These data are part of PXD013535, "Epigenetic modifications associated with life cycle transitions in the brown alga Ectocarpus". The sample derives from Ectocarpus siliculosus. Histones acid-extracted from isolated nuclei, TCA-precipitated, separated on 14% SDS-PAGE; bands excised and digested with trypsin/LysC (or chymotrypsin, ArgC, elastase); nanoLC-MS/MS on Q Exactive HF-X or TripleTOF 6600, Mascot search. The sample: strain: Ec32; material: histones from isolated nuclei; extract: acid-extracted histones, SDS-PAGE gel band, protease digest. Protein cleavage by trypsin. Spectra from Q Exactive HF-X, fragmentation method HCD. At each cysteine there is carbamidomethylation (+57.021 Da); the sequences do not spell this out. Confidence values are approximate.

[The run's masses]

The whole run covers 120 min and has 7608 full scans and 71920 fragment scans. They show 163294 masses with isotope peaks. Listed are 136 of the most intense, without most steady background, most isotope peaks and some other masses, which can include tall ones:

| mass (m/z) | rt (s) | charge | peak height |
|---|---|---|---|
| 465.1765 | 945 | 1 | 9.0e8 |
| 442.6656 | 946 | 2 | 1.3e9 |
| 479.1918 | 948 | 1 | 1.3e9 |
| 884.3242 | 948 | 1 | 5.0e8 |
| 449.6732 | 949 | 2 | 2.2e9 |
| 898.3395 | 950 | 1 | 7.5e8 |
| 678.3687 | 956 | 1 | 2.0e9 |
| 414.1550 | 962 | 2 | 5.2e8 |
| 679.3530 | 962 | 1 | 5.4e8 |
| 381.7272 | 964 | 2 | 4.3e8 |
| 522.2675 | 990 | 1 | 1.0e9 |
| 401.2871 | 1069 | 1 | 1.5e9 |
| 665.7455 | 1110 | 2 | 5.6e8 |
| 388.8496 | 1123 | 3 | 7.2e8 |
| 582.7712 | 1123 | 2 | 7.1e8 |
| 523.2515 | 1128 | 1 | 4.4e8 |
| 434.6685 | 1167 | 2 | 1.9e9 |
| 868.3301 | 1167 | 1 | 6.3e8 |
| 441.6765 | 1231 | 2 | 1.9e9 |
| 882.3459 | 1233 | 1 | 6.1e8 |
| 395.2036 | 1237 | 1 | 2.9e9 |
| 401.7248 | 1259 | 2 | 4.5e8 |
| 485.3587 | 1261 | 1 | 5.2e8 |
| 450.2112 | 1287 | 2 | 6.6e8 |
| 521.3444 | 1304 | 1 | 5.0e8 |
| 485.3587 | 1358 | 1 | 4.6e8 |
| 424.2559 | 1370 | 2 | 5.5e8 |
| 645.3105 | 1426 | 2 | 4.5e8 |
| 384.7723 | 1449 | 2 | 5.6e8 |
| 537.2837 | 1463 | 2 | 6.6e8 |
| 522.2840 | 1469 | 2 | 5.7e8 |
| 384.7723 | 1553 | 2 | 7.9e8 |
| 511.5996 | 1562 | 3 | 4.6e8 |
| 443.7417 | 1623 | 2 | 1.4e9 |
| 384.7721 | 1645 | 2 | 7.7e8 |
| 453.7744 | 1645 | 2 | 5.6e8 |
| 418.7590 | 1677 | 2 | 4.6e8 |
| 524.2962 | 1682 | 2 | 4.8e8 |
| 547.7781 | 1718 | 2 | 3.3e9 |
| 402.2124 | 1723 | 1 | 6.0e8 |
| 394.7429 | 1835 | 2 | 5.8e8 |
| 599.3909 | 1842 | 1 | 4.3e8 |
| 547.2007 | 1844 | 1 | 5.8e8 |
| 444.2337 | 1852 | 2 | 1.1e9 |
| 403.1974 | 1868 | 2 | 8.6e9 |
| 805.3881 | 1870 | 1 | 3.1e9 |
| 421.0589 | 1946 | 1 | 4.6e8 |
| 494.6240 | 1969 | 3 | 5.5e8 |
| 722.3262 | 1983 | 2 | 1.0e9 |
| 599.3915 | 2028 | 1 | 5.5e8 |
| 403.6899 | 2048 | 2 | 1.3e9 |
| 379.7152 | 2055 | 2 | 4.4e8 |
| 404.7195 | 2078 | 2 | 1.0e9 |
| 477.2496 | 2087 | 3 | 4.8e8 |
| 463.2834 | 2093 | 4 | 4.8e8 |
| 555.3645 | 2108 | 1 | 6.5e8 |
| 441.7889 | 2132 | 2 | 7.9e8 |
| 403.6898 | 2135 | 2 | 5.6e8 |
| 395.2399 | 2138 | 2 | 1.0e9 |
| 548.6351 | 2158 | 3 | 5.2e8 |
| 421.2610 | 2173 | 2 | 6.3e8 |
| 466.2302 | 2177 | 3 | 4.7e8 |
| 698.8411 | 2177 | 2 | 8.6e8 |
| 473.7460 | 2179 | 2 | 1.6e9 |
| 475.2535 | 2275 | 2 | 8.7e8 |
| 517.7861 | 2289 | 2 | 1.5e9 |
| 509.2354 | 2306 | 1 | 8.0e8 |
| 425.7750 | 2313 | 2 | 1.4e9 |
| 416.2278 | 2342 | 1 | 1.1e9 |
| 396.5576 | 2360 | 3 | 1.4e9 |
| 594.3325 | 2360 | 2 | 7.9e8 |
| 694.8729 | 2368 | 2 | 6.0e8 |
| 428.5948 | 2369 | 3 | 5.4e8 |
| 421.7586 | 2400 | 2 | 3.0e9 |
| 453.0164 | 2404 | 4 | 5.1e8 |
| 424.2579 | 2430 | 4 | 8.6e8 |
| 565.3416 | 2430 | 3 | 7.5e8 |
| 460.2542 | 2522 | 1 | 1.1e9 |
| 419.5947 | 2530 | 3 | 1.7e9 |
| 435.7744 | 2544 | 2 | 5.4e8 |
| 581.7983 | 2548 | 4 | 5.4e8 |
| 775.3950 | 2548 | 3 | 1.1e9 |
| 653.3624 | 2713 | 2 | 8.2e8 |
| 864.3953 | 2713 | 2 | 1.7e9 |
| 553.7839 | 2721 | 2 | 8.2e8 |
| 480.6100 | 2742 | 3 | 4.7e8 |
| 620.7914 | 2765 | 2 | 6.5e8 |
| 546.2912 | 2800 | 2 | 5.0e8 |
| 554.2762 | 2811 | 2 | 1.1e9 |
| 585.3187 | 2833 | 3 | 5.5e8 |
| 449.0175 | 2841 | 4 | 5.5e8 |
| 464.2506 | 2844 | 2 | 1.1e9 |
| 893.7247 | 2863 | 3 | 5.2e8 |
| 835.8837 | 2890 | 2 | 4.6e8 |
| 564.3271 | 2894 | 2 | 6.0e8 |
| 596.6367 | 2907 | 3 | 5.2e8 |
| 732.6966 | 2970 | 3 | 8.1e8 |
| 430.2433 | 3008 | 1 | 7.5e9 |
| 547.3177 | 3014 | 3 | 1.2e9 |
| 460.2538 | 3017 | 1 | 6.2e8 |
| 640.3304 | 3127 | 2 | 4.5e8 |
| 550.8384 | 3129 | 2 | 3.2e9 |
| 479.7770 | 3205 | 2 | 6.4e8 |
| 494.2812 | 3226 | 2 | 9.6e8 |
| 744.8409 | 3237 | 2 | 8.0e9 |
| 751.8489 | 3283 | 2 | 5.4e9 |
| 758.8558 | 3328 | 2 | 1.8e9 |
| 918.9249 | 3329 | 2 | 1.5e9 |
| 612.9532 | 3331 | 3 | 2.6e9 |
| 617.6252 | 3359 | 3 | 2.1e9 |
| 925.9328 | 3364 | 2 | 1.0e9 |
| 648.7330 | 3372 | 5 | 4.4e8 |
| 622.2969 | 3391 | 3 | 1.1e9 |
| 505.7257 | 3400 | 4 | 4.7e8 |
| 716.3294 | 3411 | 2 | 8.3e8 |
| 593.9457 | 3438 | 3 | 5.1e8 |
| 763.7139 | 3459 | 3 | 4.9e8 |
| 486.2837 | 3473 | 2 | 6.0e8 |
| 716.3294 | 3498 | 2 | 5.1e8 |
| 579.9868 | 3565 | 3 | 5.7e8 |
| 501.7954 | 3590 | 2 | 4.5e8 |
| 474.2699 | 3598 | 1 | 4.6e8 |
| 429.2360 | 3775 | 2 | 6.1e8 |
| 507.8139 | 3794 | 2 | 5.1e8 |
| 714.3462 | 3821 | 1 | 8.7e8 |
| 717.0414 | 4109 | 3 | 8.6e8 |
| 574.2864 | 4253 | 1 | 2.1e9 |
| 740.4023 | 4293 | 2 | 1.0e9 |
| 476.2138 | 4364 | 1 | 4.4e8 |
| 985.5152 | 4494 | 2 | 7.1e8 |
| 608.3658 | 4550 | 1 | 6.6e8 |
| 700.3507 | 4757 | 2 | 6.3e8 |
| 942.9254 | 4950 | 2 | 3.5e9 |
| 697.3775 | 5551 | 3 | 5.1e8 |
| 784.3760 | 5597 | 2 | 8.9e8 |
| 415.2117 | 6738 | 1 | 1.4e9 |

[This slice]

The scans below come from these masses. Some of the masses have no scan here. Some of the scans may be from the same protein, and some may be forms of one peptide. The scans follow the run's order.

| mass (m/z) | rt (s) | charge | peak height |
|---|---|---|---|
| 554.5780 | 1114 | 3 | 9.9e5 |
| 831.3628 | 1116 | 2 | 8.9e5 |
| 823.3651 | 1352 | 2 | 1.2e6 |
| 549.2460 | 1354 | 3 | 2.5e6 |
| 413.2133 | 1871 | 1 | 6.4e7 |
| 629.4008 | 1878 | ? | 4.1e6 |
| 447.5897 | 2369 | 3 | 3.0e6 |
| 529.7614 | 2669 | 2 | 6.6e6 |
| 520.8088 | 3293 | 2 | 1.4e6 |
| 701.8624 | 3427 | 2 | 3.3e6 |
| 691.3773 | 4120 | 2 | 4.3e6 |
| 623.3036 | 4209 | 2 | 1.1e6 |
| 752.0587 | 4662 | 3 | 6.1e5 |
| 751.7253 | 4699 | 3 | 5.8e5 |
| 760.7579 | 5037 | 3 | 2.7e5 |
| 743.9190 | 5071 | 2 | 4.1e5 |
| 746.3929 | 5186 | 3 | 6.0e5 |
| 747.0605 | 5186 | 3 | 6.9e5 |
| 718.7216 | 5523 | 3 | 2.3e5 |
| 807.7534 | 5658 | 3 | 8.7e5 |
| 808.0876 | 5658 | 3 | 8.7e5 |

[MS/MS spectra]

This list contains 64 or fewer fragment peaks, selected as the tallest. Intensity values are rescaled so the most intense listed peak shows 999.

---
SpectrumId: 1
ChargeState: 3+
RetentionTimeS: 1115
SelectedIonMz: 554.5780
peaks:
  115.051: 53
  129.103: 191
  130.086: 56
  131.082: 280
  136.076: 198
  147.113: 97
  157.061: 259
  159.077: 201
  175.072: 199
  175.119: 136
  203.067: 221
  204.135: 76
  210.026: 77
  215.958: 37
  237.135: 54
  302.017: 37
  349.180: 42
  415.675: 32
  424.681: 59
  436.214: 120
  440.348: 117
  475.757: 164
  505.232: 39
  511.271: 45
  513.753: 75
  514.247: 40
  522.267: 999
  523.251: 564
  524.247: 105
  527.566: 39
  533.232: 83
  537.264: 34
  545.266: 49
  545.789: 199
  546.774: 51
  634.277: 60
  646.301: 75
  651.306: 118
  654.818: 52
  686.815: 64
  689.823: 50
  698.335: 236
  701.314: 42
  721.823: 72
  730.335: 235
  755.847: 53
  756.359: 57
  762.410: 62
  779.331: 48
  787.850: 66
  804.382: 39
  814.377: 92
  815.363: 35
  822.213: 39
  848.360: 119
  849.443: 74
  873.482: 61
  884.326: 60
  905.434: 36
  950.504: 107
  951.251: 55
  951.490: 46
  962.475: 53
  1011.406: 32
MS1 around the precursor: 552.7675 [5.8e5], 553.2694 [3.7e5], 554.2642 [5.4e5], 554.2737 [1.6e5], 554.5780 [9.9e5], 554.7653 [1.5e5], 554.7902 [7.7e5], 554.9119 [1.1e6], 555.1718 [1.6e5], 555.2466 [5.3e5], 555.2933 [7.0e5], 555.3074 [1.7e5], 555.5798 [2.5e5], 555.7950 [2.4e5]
Shortlist:
1. SDSSRPAM[Oxidation]YQSSSSR, high
Fragment annotation:
136.08 → imm Y
175.07 → a(2)
175.12 → y(1)
203.07 → b(2)
349.18 → y(3)
415.68 → b(8)-18^2+
424.68 → b(8)^2+
436.21 → y(4)
505.23 → y(5)-18
523.25 → y(5)
533.23 → b(5)
634.28 → y(6)-17
651.31 → y(6)
654.82 → y(12)-64^2+
686.82 → y(12)^2+
698.34 → y(13)-64^2+
701.31 → b(7)
721.82 → y(13)-17^2+
730.34 → y(13)^2+
755.85 → y(14)-64^2+
779.33 → y(14)-17^2+
787.85 → y(14)^2+
814.38 → y(7)
848.36 → b(8)
1011.41 → b(9)

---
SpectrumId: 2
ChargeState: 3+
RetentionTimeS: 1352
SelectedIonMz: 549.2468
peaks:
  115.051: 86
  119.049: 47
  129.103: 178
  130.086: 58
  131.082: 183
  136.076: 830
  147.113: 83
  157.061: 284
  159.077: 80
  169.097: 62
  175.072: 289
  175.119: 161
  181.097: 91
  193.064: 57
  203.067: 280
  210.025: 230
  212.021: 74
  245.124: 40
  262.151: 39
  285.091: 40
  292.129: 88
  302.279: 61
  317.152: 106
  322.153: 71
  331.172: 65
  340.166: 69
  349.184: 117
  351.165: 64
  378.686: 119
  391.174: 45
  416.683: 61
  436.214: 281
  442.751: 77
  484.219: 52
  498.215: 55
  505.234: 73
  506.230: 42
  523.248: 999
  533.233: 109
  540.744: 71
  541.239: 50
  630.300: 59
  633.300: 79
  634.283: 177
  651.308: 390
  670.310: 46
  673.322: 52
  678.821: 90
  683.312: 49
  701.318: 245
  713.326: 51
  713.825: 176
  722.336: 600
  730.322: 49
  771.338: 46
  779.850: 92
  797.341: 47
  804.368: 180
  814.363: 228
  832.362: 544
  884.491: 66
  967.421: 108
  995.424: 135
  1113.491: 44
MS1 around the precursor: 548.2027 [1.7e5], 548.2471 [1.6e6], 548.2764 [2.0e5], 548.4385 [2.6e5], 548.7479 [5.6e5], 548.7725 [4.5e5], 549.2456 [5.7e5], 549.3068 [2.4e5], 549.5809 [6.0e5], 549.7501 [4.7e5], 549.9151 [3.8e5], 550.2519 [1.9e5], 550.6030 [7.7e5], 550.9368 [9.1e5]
Relative to scan 1, the neutral mass is about 15.99 Da lighter. Shared peaks include that scan's b(5), b(7), y(1), y(3), y(4), y(5), y(6) and y(7). Shifted by that mass, divided by the ion's charge: that scan's b(8) to 832.36, b(8)^2+ to 416.68, b(9) to 995.42, y(12)^2+ to 678.82, y(13)^2+ to 722.34.
Shortlist:
1. SDSSRPAMYQSSSSR, high
Fragment annotation:
136.08 → imm Y
169.10 → internal PA
175.07 → a(2)
175.12 → y(1)
203.07 → b(2)
245.12 → y(2)-17
262.15 → y(2)
292.13 → internal YQ
317.15 → y(6)-18^2+
331.17 → y(3)-18
349.18 → y(3)
351.17 → b(7)^2+
416.68 → b(8)^2+
436.21 → y(4)
498.22 → b(9)^2+
505.23 → y(5)-18
523.25 → y(5)
533.23 → b(5)
633.30 → y(6)-18
634.28 → y(6)-17
651.31 → y(6)
670.31 → y(12)-17^2+
673.32 → a(7)
678.82 → y(12)^2+
683.31 → b(7)-18
701.32 → b(7)
713.33 → y(13)-18^2+
713.83 → y(13)-17^2+
722.34 → y(13)^2+
771.34 → y(14)-17^2+
779.85 → y(14)^2+
797.34 → y(7)-17
804.37 → a(8)
814.36 → y(7)
832.36 → b(8)
995.42 → b(9)
1113.49 → y(10)

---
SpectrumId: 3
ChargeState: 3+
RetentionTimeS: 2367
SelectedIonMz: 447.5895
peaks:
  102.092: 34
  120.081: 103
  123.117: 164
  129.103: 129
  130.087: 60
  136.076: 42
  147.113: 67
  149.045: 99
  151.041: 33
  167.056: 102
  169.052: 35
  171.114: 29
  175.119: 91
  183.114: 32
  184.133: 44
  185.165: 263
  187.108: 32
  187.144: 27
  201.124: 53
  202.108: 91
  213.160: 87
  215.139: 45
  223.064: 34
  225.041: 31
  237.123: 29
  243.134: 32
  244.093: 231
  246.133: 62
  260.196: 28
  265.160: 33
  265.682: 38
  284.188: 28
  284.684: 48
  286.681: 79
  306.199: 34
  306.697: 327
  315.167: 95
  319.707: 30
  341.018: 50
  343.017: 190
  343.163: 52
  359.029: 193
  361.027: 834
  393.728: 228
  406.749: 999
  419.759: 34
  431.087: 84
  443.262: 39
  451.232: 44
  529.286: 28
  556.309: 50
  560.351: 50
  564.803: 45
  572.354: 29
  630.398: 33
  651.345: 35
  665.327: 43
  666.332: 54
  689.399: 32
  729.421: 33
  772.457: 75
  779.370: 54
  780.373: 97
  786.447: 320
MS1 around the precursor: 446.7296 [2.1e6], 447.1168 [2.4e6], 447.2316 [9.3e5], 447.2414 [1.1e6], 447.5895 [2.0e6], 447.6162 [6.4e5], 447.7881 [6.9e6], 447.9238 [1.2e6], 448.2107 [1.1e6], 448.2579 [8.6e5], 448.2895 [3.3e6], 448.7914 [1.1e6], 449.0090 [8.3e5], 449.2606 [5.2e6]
Shortlist:
1. IVAGDVPESLKGR, high
Fragment annotation:
175.12 → y(1)
185.17 → a(2)
213.16 → b(2)
393.73 → y(7)^2+
443.26 → y(8)^2+
529.29 → y(10)^2+
560.35 → y(5)
564.80 → y(11)^2+
689.40 → y(6)
786.45 → y(7)

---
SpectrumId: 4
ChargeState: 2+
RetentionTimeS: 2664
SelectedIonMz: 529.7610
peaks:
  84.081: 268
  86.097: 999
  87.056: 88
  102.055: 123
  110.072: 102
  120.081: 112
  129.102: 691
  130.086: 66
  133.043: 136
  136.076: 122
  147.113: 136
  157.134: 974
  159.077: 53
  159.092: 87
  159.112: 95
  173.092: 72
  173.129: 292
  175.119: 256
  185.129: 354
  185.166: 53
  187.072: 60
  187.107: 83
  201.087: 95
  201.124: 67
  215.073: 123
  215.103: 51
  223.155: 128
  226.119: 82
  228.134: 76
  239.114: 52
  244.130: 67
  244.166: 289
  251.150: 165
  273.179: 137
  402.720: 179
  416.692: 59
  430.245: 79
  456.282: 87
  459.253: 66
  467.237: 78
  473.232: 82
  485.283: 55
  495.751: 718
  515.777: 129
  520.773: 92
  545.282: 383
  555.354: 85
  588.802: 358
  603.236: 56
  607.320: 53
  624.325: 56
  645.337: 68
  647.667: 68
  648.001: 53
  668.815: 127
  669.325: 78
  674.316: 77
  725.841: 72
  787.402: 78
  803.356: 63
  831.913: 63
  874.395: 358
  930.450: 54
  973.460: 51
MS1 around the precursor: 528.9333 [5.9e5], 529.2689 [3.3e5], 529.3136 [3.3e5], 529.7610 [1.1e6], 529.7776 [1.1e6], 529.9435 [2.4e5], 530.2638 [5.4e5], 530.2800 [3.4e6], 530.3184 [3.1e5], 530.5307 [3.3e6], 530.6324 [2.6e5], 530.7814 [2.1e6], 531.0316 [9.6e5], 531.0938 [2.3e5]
Shortlist:
1. AIAEEDWPK, high
Fragment annotation:
84.08 → imm K-17
86.10 → imm L/I
102.06 → imm E
129.10 → y(1)-18
130.09 → y(1)-17
147.11 → y(1)
157.13 → a(2)
159.09 → imm W
185.13 → b(2)
244.17 → y(2)
430.25 → y(3)
674.32 → y(5)
803.36 → y(6)
874.40 → y(7)

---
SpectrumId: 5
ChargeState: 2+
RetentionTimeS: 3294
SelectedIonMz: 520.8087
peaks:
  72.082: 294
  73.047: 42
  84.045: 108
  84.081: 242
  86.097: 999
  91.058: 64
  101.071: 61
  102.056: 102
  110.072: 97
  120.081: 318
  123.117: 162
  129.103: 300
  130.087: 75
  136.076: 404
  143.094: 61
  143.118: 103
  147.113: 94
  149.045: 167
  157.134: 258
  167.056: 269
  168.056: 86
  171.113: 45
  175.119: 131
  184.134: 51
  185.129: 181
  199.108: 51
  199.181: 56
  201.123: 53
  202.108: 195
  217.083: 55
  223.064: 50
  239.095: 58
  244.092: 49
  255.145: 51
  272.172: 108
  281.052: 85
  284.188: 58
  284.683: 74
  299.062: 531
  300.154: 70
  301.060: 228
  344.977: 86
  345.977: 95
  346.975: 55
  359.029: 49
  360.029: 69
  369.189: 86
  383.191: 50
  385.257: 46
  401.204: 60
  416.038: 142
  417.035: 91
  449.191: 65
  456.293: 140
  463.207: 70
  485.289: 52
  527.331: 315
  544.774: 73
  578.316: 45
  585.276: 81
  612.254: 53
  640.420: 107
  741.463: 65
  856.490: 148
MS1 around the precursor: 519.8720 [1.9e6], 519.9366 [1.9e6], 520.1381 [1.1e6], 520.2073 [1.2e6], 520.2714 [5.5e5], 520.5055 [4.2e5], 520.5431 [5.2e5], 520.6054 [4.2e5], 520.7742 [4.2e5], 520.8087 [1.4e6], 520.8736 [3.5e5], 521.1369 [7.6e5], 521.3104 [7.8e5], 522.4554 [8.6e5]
Shortlist:
1. LADTLAAIPR, high
Fragment annotation:
86.10 → imm L/I
157.13 → a(2)
175.12 → y(1)
185.13 → b(2)
255.15 → y(2)-17
272.17 → y(2)
300.15 → b(3)
383.19 → b(4)-18
385.26 → y(3)
401.20 → b(4)
456.29 → y(4)
527.33 → y(5)
640.42 → y(6)
741.46 → y(7)
856.49 → y(8)

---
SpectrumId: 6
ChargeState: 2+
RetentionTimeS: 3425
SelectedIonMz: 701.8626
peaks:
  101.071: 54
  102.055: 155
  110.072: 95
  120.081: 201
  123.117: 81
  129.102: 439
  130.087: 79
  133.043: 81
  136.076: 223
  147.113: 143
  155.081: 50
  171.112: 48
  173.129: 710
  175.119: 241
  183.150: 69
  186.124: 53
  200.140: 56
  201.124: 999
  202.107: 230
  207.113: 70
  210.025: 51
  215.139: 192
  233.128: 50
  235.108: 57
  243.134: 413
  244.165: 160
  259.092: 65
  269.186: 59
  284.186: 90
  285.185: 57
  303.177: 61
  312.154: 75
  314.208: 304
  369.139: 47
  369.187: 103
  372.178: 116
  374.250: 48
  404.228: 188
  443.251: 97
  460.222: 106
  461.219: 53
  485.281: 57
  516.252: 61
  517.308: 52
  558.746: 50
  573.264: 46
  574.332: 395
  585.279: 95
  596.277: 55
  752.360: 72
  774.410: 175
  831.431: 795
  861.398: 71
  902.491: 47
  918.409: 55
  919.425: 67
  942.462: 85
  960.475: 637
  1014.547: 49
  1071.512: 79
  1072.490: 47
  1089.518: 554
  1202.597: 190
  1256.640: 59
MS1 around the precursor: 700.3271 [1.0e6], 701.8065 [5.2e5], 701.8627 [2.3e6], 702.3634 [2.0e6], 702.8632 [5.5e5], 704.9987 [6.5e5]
Shortlist:
1. SLLEEGAEGLTQR, high
Fragment annotation:
101.07 → imm Q
102.06 → imm E
171.11 → internal GL
173.13 → a(2)
175.12 → y(1)
201.12 → b(2)
215.14 → internal LT
243.13 → internal LE
259.09 → internal EE
303.18 → y(2)
314.21 → b(3)
372.18 → internal LEE
404.23 → y(3)
443.25 → b(4)
517.31 → y(4)
574.33 → y(5)
774.41 → y(7)
831.43 → y(8)
942.46 → y(9)-18
960.48 → y(9)
1071.51 → y(10)-18
1072.49 → y(10)-17
1089.52 → y(10)
1202.60 → y(11)

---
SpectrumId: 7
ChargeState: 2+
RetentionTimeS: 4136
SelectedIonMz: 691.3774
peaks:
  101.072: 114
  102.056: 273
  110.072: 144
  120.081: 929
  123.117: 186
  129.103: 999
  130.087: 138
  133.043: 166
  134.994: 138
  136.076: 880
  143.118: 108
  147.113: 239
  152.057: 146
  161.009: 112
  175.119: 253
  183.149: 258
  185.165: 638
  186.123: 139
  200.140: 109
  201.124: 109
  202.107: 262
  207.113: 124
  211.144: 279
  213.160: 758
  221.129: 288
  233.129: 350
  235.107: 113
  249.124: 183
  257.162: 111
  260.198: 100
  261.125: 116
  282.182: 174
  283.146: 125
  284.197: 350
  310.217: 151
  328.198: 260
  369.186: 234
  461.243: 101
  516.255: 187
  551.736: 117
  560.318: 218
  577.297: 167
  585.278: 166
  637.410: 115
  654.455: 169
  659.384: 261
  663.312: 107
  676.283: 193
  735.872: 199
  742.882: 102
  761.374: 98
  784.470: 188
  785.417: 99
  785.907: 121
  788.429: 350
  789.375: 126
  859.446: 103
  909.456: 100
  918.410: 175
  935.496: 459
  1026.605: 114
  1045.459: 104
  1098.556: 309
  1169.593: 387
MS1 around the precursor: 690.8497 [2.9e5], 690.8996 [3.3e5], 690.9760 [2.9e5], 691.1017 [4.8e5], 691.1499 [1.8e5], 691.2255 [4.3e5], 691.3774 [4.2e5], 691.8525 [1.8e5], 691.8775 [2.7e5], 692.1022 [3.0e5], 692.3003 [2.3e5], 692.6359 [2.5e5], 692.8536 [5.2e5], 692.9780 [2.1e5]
Shortlist:
1. VLAYFEVVNTAR, high
Fragment annotation:
102.06 → imm E
120.08 → imm F
136.08 → imm Y
175.12 → y(1)
185.17 → a(2)
213.16 → b(2)
284.20 → b(3)
461.24 → y(4)
560.32 → y(5)
659.38 → y(6)
788.43 → y(7)
935.50 → y(8)
1098.56 → y(9)
1169.59 → y(10)

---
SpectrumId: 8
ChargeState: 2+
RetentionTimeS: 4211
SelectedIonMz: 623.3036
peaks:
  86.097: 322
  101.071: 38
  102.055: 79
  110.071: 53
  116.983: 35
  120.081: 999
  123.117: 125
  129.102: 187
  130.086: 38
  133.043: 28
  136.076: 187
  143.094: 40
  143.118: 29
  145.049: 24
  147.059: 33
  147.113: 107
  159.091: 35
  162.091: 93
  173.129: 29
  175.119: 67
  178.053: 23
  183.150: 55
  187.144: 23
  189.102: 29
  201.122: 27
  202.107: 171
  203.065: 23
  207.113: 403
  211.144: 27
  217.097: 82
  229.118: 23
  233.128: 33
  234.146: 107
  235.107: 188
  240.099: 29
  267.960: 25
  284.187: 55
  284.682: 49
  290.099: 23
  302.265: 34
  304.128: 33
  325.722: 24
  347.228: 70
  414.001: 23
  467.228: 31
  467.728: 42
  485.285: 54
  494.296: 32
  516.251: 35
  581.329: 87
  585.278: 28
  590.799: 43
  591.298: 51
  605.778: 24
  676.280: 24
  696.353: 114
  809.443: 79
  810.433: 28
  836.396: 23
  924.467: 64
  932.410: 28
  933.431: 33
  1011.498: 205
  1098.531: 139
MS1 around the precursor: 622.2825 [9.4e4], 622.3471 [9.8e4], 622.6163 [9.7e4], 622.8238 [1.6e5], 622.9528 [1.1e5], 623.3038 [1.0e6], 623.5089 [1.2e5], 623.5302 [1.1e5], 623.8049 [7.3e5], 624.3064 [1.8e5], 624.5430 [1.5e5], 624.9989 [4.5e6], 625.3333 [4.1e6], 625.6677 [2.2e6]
Shortlist:
1. FSSDLDSFLSK, high
Fragment annotation:
86.10 → imm L/I
120.08 → imm F
129.10 → y(1)-18
130.09 → y(1)-17
147.11 → y(1)
173.13 → internal LS-28
201.12 → internal LS
203.07 → internal SD
207.11 → a(2)
217.10 → b(2)-18
229.12 → internal DL
234.15 → y(2)
235.11 → b(2)
290.10 → internal SSD
304.13 → b(3)-18
347.23 → y(3)
494.30 → y(4)
581.33 → y(5)
696.35 → y(6)
809.44 → y(7)
924.47 → y(8)
1011.50 → y(9)
1098.53 → y(10)

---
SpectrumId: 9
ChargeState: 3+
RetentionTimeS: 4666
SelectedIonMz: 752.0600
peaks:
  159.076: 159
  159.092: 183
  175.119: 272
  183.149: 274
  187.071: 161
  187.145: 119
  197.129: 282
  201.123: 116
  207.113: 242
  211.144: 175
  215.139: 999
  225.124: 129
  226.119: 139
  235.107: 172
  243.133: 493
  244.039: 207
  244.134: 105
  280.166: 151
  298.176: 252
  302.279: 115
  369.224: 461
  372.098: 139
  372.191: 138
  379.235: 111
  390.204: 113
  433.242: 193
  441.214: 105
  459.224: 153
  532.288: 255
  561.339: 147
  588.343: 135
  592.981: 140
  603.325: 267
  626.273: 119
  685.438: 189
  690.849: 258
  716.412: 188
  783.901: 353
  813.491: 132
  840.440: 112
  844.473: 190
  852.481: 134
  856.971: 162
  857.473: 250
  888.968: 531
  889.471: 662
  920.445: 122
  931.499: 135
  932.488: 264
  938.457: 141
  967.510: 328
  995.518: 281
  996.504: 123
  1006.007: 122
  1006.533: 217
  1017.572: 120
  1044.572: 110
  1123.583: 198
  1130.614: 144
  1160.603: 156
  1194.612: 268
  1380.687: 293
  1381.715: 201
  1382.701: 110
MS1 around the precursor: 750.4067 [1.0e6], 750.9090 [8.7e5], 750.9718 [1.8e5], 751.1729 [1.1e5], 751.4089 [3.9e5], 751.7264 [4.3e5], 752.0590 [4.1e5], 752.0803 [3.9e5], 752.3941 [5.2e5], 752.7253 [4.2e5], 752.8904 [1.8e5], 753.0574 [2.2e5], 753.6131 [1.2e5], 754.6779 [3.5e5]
Shortlist:
1. ELFSPLSVWAQSM[Oxidation]SIKGTGAK isolated at M+1, high
Fragment annotation:
159.09 → imm W
201.12 → y(2)-17
215.14 → a(2)
225.12 → b(2)-18
243.13 → b(2)
280.17 → internal SPL-18
298.18 → internal SPL
372.19 → b(3)-18
390.20 → b(3)
433.24 → y(5)
459.22 → b(4)-18
561.34 → y(6)
690.85 → y(13)^2+
783.90 → y(15)^2+
840.44 → y(16)^2+
856.97 → y(17)-64^2+
857.47 → y(17)-64^2+ iso1
888.97 → y(17)^2+
889.47 → y(17)^2+ iso1
932.49 → y(18)^2+
995.52 → y(10)
1006.01 → y(19)^2+
1123.58 → y(11)
1130.61 → y(12)-64
1194.61 → y(12)
1380.69 → y(13)

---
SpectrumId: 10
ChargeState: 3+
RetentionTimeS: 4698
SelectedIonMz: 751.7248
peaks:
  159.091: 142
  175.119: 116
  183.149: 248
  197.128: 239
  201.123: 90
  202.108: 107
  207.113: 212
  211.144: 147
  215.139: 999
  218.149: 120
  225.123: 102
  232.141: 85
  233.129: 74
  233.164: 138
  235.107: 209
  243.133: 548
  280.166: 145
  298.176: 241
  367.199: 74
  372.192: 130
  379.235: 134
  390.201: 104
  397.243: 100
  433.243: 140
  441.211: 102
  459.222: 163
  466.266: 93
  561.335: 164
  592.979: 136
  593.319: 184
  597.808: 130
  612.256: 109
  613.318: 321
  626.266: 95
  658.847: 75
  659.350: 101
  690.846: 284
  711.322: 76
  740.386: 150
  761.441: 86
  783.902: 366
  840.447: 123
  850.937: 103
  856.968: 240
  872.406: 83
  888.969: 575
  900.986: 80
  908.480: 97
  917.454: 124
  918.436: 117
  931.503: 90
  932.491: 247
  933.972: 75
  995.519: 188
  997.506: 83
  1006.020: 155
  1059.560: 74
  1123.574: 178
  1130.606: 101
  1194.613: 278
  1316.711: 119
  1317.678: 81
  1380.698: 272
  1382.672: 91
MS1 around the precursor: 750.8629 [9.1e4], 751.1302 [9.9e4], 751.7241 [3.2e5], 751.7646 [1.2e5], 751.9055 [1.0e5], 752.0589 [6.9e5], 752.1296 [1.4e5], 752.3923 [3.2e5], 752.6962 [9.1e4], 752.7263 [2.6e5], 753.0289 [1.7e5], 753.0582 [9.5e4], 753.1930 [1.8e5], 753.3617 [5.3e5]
Shortlist:
1. ELFSPLSVWAQSM[Oxidation]SIKGTGAK, high
Fragment annotation:
159.09 → imm W
183.15 → internal PL-28
201.12 → y(2)-17
207.11 → internal FS-28
211.14 → internal PL
215.14 → a(2)
218.15 → y(2)
225.12 → b(2)-18
235.11 → internal FS
243.13 → b(2)
280.17 → internal SPL-18
298.18 → internal SPL
372.19 → b(3)-18
390.20 → b(3)
397.24 → internal PLSV
433.24 → y(5)
459.22 → b(4)-18
561.34 → y(6)
597.81 → y(12)^2+
658.85 → y(13)-64^2+
659.35 → y(13)-64^2+ iso1
690.85 → y(13)^2+
740.39 → y(14)^2+
761.44 → y(8)
783.90 → y(15)^2+
840.45 → y(16)^2+
856.97 → y(17)-64^2+
888.97 → y(17)^2+
908.48 → y(9)
932.49 → y(18)^2+
995.52 → y(10)
997.51 → y(19)-17^2+
1006.02 → y(19)^2+
1059.56 → b(9)
1123.57 → y(11)
1130.61 → b(10)
1194.61 → y(12)
1380.70 → y(13)

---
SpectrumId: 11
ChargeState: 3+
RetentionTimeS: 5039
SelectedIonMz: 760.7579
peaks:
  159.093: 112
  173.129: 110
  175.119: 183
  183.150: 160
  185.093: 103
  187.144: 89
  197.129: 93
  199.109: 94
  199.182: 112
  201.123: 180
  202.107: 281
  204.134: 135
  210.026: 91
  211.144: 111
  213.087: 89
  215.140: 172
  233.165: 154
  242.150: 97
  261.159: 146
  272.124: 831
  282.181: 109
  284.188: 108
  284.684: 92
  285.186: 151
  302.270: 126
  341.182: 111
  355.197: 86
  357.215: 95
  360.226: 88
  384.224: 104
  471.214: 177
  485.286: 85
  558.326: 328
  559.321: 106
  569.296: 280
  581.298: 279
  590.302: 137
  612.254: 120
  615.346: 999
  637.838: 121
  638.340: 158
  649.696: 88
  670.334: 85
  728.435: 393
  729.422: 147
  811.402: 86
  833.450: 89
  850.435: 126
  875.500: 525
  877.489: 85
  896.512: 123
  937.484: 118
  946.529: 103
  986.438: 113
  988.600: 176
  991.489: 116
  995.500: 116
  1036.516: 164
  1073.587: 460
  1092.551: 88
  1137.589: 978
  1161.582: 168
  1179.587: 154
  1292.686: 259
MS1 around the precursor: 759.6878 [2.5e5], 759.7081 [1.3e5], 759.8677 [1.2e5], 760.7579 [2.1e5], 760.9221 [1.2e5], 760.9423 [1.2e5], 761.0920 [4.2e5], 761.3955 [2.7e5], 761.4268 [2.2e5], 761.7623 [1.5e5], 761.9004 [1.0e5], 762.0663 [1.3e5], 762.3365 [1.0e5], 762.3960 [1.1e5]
Shortlist:
1. AGLNDPDKPIASLIFLGPTGVGK, high
Fragment annotation:
204.13 → y(2)
242.15 → b(3)
282.18 → internal PIA
341.18 → internal PDK
355.20 → internal PTGV
360.23 → y(4)
471.21 → b(5)
558.33 → y(6)
581.30 → b(12)-18^2+
590.30 → b(12)^2+
615.35 → y(7)
637.84 → b(13)-18^2+
638.34 → b(13)-17^2+
728.44 → y(8)
811.40 → b(8)
833.45 → b(16)^2+
875.50 → y(9)
896.51 → y(18)-18^2+
988.60 → y(10)
1092.55 → b(11)
1161.58 → b(12)-18
1179.59 → b(12)
1292.69 → b(13)

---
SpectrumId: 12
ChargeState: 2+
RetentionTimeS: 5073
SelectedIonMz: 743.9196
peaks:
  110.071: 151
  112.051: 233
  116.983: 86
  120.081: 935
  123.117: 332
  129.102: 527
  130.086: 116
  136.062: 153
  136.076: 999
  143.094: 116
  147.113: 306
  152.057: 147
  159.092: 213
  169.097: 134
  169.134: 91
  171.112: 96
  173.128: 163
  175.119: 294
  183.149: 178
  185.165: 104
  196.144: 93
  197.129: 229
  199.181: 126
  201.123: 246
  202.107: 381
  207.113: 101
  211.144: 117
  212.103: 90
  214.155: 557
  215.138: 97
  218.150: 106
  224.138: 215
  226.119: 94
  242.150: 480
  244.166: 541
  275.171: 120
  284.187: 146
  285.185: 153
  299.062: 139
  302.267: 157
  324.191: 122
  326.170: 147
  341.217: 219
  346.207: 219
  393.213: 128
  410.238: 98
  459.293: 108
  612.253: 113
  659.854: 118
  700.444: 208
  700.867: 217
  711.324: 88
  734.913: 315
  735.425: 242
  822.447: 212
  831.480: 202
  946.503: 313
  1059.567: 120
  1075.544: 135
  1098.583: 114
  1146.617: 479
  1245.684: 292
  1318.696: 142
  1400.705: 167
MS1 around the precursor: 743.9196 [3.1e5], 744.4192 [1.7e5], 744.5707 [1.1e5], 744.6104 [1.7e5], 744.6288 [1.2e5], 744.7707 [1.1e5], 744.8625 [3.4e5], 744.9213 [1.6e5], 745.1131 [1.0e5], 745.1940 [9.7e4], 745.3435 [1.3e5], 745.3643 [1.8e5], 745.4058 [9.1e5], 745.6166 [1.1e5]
Shortlist:
1. QLVSLDMGALIAGAK, high
Fragment annotation:
129.10 → y(1)-18
130.09 → y(1)-17
147.11 → y(1)
201.12 → y(2)-17
214.16 → a(2)
218.15 → y(2)
224.14 → b(2)-18
242.15 → b(2)
275.17 → y(3)
324.19 → b(3)-17
341.22 → b(3)
346.21 → y(4)
410.24 → b(4)-18
459.29 → y(5)
700.44 → y(8)
734.91 → precursor-18^2+
831.48 → y(9)
946.50 → y(10)
1146.62 → y(12)
1245.68 → y(13)

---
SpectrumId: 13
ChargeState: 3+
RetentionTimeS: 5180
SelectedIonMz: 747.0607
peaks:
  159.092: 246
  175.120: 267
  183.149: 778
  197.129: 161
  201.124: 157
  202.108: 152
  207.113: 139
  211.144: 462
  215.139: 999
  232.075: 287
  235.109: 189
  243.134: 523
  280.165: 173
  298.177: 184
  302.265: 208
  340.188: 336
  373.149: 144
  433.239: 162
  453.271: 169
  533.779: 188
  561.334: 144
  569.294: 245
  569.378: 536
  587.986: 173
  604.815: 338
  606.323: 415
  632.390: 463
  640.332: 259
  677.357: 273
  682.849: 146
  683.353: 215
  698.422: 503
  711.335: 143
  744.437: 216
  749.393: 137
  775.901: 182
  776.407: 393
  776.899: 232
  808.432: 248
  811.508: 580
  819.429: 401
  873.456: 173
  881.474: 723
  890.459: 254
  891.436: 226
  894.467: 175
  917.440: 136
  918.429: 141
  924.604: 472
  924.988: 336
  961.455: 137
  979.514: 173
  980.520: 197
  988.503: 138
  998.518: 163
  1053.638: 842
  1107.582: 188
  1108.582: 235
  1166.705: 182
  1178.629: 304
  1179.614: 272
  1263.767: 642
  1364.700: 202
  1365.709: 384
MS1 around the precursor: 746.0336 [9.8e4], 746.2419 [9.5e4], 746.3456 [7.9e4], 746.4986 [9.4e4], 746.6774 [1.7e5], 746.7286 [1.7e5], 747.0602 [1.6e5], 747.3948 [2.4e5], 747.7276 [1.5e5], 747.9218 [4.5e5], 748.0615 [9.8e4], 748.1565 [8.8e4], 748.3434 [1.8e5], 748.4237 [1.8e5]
Shortlist:
1. ELFSPLSVWAQSMSIKGTGAK isolated at M+2, fairly high
Fragment annotation:
159.09 → imm W
201.12 → y(2)-17
215.14 → a(2)
243.13 → b(2)
280.17 → internal SPL-18
298.18 → internal SPL
433.24 → y(5)
561.33 → y(6)
682.85 → y(13)^2+
683.35 → y(13)^2+ iso1
775.90 → y(15)^2+
776.41 → y(15)^2+ iso1
873.46 → b(8)
894.47 → b(16)-17^2+
979.51 → y(10)
980.52 → y(10) iso1
1107.58 → y(11)
1108.58 → y(11) iso1
1178.63 → y(12)
1364.70 → y(13)
1365.71 → y(13) iso1

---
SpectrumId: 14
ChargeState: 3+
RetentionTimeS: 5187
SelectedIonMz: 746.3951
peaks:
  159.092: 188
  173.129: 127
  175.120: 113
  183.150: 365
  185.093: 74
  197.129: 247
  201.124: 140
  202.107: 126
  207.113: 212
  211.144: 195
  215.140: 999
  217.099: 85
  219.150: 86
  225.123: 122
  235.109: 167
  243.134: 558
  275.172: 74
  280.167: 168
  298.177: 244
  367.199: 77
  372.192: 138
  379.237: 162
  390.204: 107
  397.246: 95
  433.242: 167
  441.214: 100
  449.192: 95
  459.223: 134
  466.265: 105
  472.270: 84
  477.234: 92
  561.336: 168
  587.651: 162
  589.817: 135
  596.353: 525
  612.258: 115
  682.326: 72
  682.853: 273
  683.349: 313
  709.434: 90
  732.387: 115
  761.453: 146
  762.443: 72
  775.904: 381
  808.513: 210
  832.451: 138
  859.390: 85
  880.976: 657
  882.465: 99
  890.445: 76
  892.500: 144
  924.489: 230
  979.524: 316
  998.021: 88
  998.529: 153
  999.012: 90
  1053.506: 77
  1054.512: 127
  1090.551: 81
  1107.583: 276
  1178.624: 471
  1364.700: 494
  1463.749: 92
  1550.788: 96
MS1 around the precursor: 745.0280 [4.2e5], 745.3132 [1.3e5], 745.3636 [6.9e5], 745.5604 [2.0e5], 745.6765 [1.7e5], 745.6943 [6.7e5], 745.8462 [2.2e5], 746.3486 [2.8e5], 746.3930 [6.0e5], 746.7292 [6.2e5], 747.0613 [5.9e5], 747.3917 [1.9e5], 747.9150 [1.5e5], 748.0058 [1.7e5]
Against scan 10, this peptide measures about 15.99 Da lighter. Recurring here: scan 10's b(2), b(3), y(5), y(6) and y(8). Moved by the same mass, divided by the ion's charge: scan 10's y(9) to 892.50, y(10) to 979.52, y(11) to 1107.58, y(12) to 1178.62, y(12)^2+ to 589.82.
Shortlist:
1. ELFSPLSVWAQSMSIKGTGAK, high
Fragment annotation:
159.09 → imm W
183.15 → internal PL-28
185.09 → internal SP
201.12 → y(2)-17
207.11 → internal FS-28
211.14 → internal PL
215.14 → a(2)
217.10 → internal FS-18
225.12 → b(2)-18
235.11 → internal FS
243.13 → b(2)
275.17 → y(3)
280.17 → internal SPL-18
298.18 → internal SPL
372.19 → b(3)-18
390.20 → b(3)
397.25 → internal PLSV
433.24 → y(5)
459.22 → b(4)-18
477.23 → b(4)
561.34 → y(6)
589.82 → y(12)^2+
682.85 → y(13)^2+
683.35 → y(13)^2+ iso1
732.39 → y(14)^2+
761.45 → y(8)
775.90 → y(15)^2+
832.45 → y(16)^2+
880.98 → y(17)^2+
892.50 → y(9)
924.49 → y(18)^2+
979.52 → y(10)
998.02 → y(19)^2+
998.53 → y(19)^2+ iso1
1090.55 → y(11)-17
1107.58 → y(11)
1178.62 → y(12)
1364.70 → y(13)
1550.79 → y(15)

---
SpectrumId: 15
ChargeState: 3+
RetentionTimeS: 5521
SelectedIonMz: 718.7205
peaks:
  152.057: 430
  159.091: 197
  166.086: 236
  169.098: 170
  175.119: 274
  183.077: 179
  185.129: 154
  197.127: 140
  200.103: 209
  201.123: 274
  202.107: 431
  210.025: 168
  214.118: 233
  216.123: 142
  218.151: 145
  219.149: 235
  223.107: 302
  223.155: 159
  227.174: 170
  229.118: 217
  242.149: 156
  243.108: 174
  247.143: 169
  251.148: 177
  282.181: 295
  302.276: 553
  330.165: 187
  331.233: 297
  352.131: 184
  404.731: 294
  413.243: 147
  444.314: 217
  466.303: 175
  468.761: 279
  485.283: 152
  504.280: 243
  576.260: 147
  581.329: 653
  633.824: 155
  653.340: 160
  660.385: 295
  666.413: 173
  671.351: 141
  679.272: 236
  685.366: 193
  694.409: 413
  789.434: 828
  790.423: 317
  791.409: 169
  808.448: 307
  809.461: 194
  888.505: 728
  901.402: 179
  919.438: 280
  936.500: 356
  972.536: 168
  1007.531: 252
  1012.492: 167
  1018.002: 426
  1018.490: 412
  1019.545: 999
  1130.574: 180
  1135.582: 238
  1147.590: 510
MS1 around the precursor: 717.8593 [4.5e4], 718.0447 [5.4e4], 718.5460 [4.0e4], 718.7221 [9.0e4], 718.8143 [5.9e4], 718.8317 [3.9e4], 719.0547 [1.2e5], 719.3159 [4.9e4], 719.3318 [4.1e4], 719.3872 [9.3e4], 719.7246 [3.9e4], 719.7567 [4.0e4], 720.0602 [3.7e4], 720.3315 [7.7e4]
Shortlist:
1. LPALADLNQAQMVESELLAK, high
Fragment annotation:
201.12 → y(2)-17
218.15 → y(2)
282.18 → b(3)
330.17 → internal SEL
331.23 → y(3)
444.31 → y(4)
466.30 → b(5)
581.33 → b(6)
660.39 → y(6)
666.41 → a(7)
694.41 → b(7)
789.43 → y(7)
808.45 → b(8)
888.51 → y(8)
936.50 → b(9)
1019.55 → y(9)
1130.57 → y(10)-17
1147.59 → y(10)

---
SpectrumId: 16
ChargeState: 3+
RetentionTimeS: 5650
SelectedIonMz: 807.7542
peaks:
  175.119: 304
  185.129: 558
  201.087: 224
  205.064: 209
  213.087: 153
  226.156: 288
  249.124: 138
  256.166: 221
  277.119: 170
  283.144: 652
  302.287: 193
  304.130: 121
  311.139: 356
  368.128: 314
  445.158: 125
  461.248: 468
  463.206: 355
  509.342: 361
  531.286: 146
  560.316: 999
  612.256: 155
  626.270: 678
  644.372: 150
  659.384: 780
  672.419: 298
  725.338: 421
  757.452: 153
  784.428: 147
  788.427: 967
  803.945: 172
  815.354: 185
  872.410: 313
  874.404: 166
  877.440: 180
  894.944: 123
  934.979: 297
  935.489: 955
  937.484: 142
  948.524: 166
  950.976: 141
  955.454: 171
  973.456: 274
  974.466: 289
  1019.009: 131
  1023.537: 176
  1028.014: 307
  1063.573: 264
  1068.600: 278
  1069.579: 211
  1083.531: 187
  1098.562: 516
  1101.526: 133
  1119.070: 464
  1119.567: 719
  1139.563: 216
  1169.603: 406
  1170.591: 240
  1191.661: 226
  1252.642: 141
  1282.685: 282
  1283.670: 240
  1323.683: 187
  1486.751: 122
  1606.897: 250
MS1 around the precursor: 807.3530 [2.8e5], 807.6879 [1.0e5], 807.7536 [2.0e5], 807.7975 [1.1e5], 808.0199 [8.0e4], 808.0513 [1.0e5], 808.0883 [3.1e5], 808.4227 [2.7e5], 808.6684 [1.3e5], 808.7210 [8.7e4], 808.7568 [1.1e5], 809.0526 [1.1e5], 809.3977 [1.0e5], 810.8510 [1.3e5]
Relative to scan 7, the neutral mass is about 1039.50 Da heavier. Shared peaks include scan 7's y(1), y(4), y(5), y(6), y(7), y(8), y(9) and y(10). Moved by the same mass: scan 7's b(2) to 1252.64 (b(11) here), b(3) to 1323.68 (b(12) here).
Shortlist:
1. AIAEEDWPKVLAYFEVVNTAR, high
Fragment annotation:
175.12 → y(1)
185.13 → b(2)
201.09 → internal AE
226.16 → internal PK
249.12 → internal FE-28
256.17 → b(3)
277.12 → internal FE
283.14 → internal YF-28
311.14 → internal YF
445.16 → internal AEED
461.25 → y(4)
509.34 → internal PKVLA
560.32 → y(5)
659.38 → y(6)
788.43 → y(7)
803.95 → y(14)^2+
815.35 → b(7)
935.49 → y(8)
1019.01 → y(17)^2+
1083.53 → y(18)^2+
1098.56 → y(9)
1119.07 → y(19)^2+
1119.57 → y(19)^2+ iso1
1139.56 → b(10)
1169.60 → y(10)
1252.64 → b(11)
1282.69 → y(11)
1323.68 → b(12)
1486.75 → b(13)
1606.90 → y(14)

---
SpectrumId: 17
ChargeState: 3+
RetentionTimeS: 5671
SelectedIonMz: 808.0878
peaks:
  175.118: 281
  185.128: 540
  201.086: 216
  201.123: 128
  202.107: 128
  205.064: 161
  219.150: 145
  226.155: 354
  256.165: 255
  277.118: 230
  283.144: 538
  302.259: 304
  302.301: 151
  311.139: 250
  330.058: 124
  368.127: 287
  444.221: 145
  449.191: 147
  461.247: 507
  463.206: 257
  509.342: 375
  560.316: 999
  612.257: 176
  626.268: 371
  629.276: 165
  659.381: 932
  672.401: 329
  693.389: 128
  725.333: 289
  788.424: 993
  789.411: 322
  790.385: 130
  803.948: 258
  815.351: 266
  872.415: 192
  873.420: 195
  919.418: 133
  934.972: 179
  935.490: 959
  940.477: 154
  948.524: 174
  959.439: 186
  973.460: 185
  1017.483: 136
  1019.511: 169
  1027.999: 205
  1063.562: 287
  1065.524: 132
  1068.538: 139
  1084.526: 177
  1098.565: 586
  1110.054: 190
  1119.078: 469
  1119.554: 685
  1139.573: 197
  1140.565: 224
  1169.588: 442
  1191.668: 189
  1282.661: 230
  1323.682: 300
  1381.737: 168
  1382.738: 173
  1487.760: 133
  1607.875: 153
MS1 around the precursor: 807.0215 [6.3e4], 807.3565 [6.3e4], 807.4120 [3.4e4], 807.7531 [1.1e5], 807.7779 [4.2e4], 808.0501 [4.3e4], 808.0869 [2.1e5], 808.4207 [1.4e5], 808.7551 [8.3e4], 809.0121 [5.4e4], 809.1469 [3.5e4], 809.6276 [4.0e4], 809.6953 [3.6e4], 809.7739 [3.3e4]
Shortlist:
1. AIAEEDWPKVLAYFEVVNTAR isolated at M+1, high
Fragment annotation:
175.12 → y(1)
185.13 → b(2)
201.09 → internal AE
226.16 → internal PK
256.17 → b(3)
277.12 → internal FE
283.14 → internal YF-28
311.14 → internal YF
444.22 → y(4)-17
461.25 → y(4)
509.34 → internal PKVLA
560.32 → y(5)
629.28 → b(6)
659.38 → y(6)
788.42 → y(7)
803.95 → y(14)^2+
815.35 → b(7)
873.42 → b(15)-17^2+
935.49 → y(8)
1098.57 → y(9)
1110.05 → y(19)-18^2+
1119.08 → y(19)^2+
1139.57 → b(10)
1169.59 → y(10)
1282.66 → y(11)
1323.68 → b(12)
1381.74 → y(12)
1382.74 → y(12) iso1

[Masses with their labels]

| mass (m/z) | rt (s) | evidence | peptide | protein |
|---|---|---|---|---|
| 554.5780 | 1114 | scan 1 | SDSSRPAM[Oxidation]YQSSSSR | Uncharacterized protein (D8LLR8) |
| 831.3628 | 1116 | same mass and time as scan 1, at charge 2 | SDSSRPAM[Oxidation]YQSSSSR | Uncharacterized protein (D8LLR8) |
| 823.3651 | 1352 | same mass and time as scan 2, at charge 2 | SDSSRPAMYQSSSSR | Uncharacterized protein (D8LLR8) |
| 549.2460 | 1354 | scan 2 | SDSSRPAMYQSSSSR | Uncharacterized protein (D8LLR8) |
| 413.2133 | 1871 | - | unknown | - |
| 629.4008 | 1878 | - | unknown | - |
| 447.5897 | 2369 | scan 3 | IVAGDVPESLKGR | ATPase (D7FMK6) |
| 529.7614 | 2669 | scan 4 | AIAEEDWPK | Uncharacterized protein (D8LLR8) |
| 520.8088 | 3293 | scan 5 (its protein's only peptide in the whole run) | LADTLAAIPR | EIF3f (rests on one peptide) |
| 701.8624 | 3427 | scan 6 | SLLEEGAEGLTQR | ATPase (D7FMK6) |
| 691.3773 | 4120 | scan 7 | VLAYFEVVNTAR | Uncharacterized protein (D8LLR8) |
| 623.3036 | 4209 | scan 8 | FSSDLDSFLSK | ATPase (D7FMK6) |
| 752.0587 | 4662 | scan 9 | ELFSPLSVWAQSM[Oxidation]SIKGTGAK isolated at M+1 | Uncharacterized protein (D8LLR8) |
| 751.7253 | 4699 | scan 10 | ELFSPLSVWAQSM[Oxidation]SIKGTGAK | Uncharacterized protein (D8LLR8) |
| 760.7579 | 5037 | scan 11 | AGLNDPDKPIASLIFLGPTGVGK | ATPase (D7FMK6) |
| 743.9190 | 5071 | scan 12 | QLVSLDMGALIAGAK | ATPase (D7FMK6) |
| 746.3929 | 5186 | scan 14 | ELFSPLSVWAQSMSIKGTGAK | Uncharacterized protein (D8LLR8) |
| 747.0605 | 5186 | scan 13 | ELFSPLSVWAQSMSIKGTGAK isolated at M+2 | Uncharacterized protein (D8LLR8) |
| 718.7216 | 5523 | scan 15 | LPALADLNQAQMVESELLAK | ATPase (D7FMK6) |
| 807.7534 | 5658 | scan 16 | AIAEEDWPKVLAYFEVVNTAR | Uncharacterized protein (D8LLR8) |
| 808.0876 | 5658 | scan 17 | AIAEEDWPKVLAYFEVVNTAR isolated at M+1 | Uncharacterized protein (D8LLR8) |

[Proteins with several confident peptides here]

- Scans 1, 2, 4, 7, 9, 10, 13, 14, 16 and 17: 5 peptides of Uncharacterized protein (Esi_0037_0130, D8LLR8). These scans cover residues 11-46 and 50-70 of its 142 residues.
- Scans 3, 6, 8, 11, 12 and 15: 6 peptides of ATPase (Esi_0017_0095, D7FMK6). These scans cover residues 24-56, 68-78, 231-258 and 606-628 of its 897 residues.